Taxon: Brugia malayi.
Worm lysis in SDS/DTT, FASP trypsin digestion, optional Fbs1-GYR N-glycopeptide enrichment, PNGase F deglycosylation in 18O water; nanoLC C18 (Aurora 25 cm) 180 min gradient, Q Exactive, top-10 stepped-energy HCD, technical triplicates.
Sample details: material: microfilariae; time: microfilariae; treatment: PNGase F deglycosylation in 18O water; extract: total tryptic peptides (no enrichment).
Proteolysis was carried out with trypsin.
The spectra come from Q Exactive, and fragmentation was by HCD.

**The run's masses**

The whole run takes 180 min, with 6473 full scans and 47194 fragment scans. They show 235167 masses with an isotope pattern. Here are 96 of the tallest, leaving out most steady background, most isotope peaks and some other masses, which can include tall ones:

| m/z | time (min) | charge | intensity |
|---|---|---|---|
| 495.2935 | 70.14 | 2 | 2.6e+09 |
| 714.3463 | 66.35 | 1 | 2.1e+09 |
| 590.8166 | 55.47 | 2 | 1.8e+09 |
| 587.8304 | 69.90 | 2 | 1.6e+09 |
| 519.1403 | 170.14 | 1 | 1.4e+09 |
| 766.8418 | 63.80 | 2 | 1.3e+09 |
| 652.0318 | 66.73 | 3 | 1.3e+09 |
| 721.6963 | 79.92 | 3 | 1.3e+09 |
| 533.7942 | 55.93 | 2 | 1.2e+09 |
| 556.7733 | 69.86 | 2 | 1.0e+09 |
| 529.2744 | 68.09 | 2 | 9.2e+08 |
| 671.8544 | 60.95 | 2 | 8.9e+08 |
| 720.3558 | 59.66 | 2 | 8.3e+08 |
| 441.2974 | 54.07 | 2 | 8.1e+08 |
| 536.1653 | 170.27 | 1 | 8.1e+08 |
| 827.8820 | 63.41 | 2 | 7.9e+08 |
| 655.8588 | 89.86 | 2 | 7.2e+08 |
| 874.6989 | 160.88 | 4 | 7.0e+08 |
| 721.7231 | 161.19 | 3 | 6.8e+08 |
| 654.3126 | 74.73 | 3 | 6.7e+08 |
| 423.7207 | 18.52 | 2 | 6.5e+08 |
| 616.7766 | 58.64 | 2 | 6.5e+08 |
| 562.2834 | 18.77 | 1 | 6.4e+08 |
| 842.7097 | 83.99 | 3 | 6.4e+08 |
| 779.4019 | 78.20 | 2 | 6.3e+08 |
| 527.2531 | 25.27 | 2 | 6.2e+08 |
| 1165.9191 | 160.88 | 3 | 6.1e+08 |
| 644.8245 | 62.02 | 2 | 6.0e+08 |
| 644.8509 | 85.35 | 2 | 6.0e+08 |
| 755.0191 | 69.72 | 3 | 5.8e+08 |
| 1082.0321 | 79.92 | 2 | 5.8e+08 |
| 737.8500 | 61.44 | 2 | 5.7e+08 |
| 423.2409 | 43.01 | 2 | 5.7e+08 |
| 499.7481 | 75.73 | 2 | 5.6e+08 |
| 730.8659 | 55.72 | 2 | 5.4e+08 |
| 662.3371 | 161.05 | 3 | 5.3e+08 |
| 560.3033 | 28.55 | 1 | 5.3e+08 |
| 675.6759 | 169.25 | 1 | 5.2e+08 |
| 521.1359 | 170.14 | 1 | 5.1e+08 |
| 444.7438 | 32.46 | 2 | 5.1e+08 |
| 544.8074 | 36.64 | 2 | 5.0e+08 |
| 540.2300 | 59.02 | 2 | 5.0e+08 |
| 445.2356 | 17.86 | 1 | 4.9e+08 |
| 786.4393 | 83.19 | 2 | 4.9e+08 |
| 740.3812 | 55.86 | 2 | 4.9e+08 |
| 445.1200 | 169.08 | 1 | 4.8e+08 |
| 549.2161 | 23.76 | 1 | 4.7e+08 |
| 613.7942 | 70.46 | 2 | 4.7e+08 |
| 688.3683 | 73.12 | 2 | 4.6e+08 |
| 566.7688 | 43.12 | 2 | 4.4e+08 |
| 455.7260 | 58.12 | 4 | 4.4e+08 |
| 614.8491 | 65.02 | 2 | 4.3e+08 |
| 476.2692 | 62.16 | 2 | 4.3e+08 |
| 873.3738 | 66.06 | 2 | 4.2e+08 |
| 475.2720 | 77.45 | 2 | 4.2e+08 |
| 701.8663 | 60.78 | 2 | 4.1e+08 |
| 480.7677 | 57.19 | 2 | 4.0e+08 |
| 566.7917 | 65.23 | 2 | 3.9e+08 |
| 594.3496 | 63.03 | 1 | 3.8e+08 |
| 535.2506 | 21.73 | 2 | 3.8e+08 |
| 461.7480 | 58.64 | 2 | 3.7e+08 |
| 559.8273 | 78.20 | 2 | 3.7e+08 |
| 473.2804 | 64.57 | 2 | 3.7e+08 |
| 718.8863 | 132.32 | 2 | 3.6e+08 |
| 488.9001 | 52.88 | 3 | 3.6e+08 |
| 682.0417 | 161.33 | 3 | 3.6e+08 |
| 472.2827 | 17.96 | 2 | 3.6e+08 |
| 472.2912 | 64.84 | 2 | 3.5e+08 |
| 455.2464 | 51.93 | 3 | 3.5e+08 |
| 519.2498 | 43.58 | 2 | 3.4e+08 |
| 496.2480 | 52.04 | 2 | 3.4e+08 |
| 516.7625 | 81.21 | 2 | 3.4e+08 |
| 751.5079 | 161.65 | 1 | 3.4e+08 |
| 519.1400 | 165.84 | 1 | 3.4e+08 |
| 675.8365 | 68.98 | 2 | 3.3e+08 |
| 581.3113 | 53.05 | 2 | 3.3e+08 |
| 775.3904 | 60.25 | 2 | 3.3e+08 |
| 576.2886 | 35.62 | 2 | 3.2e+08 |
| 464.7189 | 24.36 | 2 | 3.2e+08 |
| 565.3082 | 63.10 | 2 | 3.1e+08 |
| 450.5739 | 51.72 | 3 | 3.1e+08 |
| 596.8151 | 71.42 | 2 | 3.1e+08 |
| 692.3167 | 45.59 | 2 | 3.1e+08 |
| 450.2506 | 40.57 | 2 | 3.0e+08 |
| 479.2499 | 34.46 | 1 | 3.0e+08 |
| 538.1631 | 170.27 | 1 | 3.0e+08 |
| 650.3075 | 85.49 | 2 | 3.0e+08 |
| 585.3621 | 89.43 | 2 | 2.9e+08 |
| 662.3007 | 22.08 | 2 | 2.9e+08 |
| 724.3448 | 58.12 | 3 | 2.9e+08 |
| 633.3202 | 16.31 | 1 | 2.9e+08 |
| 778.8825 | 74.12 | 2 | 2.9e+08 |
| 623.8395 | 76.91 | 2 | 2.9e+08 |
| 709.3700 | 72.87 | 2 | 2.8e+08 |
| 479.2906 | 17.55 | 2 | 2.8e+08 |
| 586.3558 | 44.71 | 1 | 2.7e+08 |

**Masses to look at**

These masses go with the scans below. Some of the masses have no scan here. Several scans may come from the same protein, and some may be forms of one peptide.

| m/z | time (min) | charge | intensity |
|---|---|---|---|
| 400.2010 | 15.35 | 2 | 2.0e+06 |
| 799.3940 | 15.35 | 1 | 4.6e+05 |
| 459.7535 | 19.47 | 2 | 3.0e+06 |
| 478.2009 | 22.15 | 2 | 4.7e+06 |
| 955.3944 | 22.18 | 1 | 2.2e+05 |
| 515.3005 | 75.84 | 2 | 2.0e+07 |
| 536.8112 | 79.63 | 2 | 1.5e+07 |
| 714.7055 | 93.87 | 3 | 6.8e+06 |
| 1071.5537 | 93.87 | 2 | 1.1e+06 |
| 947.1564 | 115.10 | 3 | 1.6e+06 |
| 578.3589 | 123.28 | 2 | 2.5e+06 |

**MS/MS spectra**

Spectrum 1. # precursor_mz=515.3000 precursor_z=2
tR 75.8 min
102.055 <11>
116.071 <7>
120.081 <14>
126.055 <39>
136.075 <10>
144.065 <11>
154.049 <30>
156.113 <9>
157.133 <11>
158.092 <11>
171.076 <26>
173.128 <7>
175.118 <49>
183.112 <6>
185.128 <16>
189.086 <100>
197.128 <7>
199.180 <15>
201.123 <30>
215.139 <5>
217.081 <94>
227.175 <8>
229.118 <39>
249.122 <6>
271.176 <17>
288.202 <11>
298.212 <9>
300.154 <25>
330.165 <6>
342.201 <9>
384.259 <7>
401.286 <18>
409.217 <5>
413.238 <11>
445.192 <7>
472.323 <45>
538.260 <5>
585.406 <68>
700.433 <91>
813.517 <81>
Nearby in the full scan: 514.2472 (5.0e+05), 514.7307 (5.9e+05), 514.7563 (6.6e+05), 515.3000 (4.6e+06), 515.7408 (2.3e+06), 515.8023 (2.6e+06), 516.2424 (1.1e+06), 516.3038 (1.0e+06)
Candidate peptides:
1. SEIDLALIR	0.99
Protein: Annexin (Bm10656, A0A1I9GD77)
Peak annotations: 102.055 -> imm. E, 157.133 -> internal LA-CO, 158.092 -> y1-NH3, 175.118 -> y1, 185.128 -> internal LA, 189.086 -> a2, 199.180 -> internal LI-CO, 201.123 -> internal ID-CO, 217.081 -> b2, 227.175 -> internal LI, 229.118 -> internal ID, 271.176 -> y2-NH3, 288.202 -> y2, 298.212 -> internal LAL, 300.154 -> internal DLA, 330.165 -> b3, 342.201 -> internal IDL, 384.259 -> y3-NH3, 401.286 -> y3, 413.238 -> internal IDLA, 445.192 -> b4, 472.323 -> y4, 585.406 -> y5, 700.433 -> y6, 813.517 -> y7

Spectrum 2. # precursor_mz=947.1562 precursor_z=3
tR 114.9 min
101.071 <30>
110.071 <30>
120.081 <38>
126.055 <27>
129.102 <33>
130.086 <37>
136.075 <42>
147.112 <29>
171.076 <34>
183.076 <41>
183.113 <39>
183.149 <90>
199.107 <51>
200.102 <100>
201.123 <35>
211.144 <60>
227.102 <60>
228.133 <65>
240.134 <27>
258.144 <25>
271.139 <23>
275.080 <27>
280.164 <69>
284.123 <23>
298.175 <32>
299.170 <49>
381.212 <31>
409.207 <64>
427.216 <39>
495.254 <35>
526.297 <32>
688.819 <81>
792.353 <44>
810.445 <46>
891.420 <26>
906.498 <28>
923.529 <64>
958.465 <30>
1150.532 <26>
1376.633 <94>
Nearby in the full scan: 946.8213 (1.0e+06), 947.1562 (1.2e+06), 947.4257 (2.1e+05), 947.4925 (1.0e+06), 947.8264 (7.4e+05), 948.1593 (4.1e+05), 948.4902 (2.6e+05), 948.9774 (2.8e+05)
Candidate peptides:
1. AQVQVGNILPLSELPEGTTVC[+57.0215]NLEEK with an M+1 precursor	0.90
Protein: Large ribosomal subunit protein uL2 (Bma-rpl-2, A0A1U7F2U9)
Peak annotations: 101.071 -> imm. Q, 129.102 -> y1-H2O, 130.086 -> y1-NH3, 147.112 -> y1, 183.076 -> b2-NH3, 183.113 -> internal LS-H2O, 183.149 -> internal LP-CO, 199.107 -> internal PE-CO, 200.102 -> b2, 201.123 -> internal LS, 211.144 -> internal LP, 227.102 -> internal PE, 228.133 -> internal QV, 258.144 -> y2-H2O, 271.139 -> internal VGN, 275.080 -> internal C[+57.0215]N, 280.164 -> internal PLS-H2O, 284.123 -> internal PEG, 298.175 -> internal PLS, 299.170 -> b3, 427.216 -> internal PLSE, 526.297 -> b5, 688.819 -> y12^2, 792.353 -> y6, 810.445 -> b8, 891.420 -> y7, 906.498 -> b9-NH3, 923.529 -> b9, 958.465 -> y17^2, 1150.532 -> y10, 1376.633 -> y12

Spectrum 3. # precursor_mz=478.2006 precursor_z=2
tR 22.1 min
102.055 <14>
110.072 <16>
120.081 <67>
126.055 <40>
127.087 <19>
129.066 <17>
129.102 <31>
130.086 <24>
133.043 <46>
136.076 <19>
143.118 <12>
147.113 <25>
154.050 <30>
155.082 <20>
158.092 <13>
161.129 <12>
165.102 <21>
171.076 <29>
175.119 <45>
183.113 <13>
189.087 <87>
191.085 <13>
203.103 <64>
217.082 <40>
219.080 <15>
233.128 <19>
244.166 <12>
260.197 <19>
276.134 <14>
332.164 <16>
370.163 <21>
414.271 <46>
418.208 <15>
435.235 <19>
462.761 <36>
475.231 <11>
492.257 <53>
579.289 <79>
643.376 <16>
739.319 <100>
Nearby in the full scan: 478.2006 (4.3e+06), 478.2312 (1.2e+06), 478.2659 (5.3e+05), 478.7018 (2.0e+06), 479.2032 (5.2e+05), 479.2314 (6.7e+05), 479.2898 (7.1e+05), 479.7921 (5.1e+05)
Candidate peptides:
1. SEC[+57.0215]SGPYR	0.99
Protein: Annexin (Bm10656, A0A1I9GD77)
Peak annotations: 102.055 -> imm. E, 127.087 -> internal GP-CO, 133.043 -> imm. C(cam), 136.076 -> imm. Y, 155.082 -> internal GP, 158.092 -> y1-NH3, 175.119 -> y1, 189.087 -> a2, 217.082 -> b2, 370.163 -> y6^2, 418.208 -> y3-NH3, 435.235 -> y3, 475.231 -> y4-NH3, 492.257 -> y4, 579.289 -> y5, 739.319 -> y6

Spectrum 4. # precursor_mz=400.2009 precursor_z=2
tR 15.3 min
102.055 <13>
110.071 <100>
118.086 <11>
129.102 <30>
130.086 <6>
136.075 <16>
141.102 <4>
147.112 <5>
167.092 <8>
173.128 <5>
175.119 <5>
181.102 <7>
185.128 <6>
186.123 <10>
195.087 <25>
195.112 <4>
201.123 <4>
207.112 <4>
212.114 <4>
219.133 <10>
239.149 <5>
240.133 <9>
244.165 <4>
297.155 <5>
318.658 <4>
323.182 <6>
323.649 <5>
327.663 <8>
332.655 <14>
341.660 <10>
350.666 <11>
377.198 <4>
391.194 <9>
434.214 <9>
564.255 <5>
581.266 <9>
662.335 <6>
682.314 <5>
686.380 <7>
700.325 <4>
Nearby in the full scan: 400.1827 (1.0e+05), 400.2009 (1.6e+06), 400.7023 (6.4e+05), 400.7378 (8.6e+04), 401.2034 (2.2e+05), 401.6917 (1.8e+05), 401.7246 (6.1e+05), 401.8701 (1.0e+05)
Candidate peptides:
1. HGKEETV	0.98
Protein: Large ribosomal subunit protein uL2 (Bma-rpl-2, A0A1U7F2U9)
Peak annotations: 102.055 -> imm. E, 110.071 -> imm. H, 118.086 -> y1, 167.092 -> a2, 186.123 -> internal GK, 195.087 -> b2, 201.123 -> y2-H2O, 219.133 -> y2, 323.182 -> b3, 332.655 -> b6-H2O^2, 341.660 -> b6^2, 391.194 -> precursor-H2O^2, 434.214 -> b4-H2O, 581.266 -> b5, 662.335 -> y6, 682.314 -> b6

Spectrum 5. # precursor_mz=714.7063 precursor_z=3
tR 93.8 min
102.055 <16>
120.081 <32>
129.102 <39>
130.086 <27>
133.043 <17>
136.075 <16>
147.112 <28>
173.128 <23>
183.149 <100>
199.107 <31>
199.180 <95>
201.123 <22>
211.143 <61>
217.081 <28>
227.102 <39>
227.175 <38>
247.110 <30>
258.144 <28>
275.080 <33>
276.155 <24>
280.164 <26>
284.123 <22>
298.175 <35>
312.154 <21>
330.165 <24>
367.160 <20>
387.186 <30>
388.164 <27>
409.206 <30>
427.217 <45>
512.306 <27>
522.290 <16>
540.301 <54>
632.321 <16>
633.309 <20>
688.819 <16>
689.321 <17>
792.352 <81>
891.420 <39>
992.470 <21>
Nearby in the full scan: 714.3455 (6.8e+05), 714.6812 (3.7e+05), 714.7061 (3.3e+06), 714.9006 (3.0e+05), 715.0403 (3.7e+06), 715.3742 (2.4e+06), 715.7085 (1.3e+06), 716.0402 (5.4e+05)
Candidate peptides:
1. ILPLSELPEGTTVC[+57.0215]NLEEK	0.90
Protein: Large ribosomal subunit protein uL2 (Bma-rpl-2, A0A1U7F2U9)
Peak annotations: 102.055 -> imm. E, 129.102 -> y1-H2O, 130.086 -> y1-NH3, 133.043 -> imm. C(cam), 147.112 -> y1, 199.180 -> a2, 227.175 -> b2, 258.144 -> y2-H2O, 276.155 -> y2, 280.164 -> internal PLS-H2O, 284.123 -> internal PEG, 298.175 -> internal PLS, 312.154 -> internal LSE-H2O, 330.165 -> internal LSE, 387.186 -> y3-H2O, 388.164 -> y6-NH3^2, 427.217 -> internal PLSE, 540.301 -> internal PLSEL, 632.321 -> y5, 688.819 -> y12^2, 689.321 -> y12^2+i, 792.352 -> y6, 891.420 -> y7, 992.470 -> y8

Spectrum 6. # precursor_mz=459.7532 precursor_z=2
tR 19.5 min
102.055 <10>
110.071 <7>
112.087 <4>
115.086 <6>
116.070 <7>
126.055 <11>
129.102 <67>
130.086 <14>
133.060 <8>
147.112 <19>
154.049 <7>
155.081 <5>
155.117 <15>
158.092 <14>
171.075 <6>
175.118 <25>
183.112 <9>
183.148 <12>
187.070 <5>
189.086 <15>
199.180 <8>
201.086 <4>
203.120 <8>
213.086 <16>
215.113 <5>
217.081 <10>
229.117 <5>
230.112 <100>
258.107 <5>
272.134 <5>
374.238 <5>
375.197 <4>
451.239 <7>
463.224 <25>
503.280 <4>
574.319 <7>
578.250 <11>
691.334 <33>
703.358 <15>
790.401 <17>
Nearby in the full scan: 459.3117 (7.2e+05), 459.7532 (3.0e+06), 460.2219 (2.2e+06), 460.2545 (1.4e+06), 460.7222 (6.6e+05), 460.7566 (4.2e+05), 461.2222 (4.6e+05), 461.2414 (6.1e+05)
Candidate peptides:
1. KVLDSSNR	0.99
Protein: Large ribosomal subunit protein uL2 (Bma-rpl-2, A0A1U7F2U9)
Peak annotations: 112.087 -> imm. R-NH3, 158.092 -> y1-NH3, 175.118 -> y1, 272.134 -> y2-NH3, 451.239 -> precursor-NH3^2, 463.224 -> y4, 578.250 -> y5, 691.334 -> y6, 790.401 -> y7

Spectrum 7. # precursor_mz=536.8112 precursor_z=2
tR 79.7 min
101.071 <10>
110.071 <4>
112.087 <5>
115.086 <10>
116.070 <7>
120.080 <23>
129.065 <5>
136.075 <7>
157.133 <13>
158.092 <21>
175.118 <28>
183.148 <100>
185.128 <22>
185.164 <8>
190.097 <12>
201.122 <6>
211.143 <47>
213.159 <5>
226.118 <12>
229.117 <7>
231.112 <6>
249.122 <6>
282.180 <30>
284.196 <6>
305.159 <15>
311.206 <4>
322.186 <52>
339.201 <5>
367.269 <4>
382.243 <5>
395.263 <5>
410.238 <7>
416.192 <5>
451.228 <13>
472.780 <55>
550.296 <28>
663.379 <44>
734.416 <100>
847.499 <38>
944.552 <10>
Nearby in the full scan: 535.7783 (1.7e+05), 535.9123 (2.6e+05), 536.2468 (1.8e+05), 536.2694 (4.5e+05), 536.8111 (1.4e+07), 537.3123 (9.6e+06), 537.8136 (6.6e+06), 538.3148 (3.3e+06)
Candidate peptides:
1. GAPLALVEFR	0.99
Protein: Large ribosomal subunit protein uL2 (Bma-rpl-2, A0A1U7F2U9)
Peak annotations: 101.071 -> a2, 112.087 -> imm. R-NH3, 120.080 -> imm. F, 129.065 -> b2, 157.133 -> internal LA-CO, 158.092 -> y1-NH3, 175.118 -> y1, 183.148 -> internal PL-CO, 185.128 -> internal LA, 185.164 -> internal LV-CO, 201.122 -> internal VE-CO, 211.143 -> internal PL, 213.159 -> internal LV, 226.118 -> b3, 229.117 -> internal VE, 282.180 -> internal APL, 284.196 -> internal ALV, 305.159 -> y2-NH3, 311.206 -> a4, 322.186 -> y2, 339.201 -> b4, 382.243 -> a5, 395.263 -> internal PLAL, 410.238 -> b5, 451.228 -> y3, 472.780 -> y8^2, 550.296 -> y4, 663.379 -> y5, 734.416 -> y6, 847.499 -> y7, 944.552 -> y8

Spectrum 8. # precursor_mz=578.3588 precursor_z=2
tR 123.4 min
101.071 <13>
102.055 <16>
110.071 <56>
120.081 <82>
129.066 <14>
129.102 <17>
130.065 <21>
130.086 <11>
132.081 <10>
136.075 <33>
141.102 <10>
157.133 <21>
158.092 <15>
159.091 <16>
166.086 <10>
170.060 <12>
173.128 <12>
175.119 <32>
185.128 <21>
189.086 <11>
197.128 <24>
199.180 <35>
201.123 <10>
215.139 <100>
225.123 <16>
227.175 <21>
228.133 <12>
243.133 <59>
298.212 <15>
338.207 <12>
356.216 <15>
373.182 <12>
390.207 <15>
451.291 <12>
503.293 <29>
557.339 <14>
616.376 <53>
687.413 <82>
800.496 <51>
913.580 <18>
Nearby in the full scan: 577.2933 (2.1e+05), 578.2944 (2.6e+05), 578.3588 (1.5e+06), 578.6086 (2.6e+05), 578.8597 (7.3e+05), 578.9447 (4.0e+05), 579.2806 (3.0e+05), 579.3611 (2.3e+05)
Candidate peptides:
1. ELLLALLNTR	0.99
Protein: Annexin (Bm10656, A0A1I9GD77)
Peak annotations: 102.055 -> a1, 157.133 -> internal LA-CO, 158.092 -> y1-NH3, 175.119 -> y1, 185.128 -> internal LA, 199.180 -> internal LL-CO, 215.139 -> a2, 225.123 -> b2-H2O, 227.175 -> internal LL, 228.133 -> internal LN, 243.133 -> b2, 298.212 -> internal LLA, 338.207 -> b3-H2O, 356.216 -> b3, 373.182 -> y3-NH3, 390.207 -> y3, 451.291 -> b4-H2O, 503.293 -> y4, 616.376 -> y5, 687.413 -> y6, 800.496 -> y7, 913.580 -> y8

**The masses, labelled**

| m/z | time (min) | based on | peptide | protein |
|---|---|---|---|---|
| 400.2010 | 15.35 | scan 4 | HGKEETV | Bma-rpl-2 |
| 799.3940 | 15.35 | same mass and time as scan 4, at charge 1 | HGKEETV | Bma-rpl-2 |
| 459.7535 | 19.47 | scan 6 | KVLDSSNR | Bma-rpl-2 |
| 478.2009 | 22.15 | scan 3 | SEC[+57.0215]SGPYR | Annexin (A0A1I9GD77) |
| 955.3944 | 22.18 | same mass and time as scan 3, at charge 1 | SEC[+57.0215]SGPYR | Annexin (A0A1I9GD77) |
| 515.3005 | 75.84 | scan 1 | SEIDLALIR | Annexin (A0A1I9GD77) |
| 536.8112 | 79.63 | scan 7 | GAPLALVEFR | Bma-rpl-2 |
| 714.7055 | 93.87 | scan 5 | ILPLSELPEGTTVC[+57.0215]NLEEK | Bma-rpl-2 |
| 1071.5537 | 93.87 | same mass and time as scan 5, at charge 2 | ILPLSELPEGTTVC[+57.0215]NLEEK | Bma-rpl-2 |
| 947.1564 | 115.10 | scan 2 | AQVQVGNILPLSELPEGTTVC[+57.0215]NLEEK with an M+1 precursor | Bma-rpl-2 |
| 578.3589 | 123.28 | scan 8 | ELLLALLNTR | Annexin (A0A1I9GD77) |

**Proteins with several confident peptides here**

- Scans 1, 3 and 8: 3 peptides of Annexin (Bm10656, A0A1I9GD77). These scans cover residues 181-190, 307-315 and 332-339 of its 432 residues.
- Scans 2, 4, 5, 6 and 7: 5 peptides of Large ribosomal subunit protein uL2 (Bma-rpl-2, A0A1U7F2U9). These scans cover residues 83-92, 122-147, 184-191 and 282-288 of its 288 residues.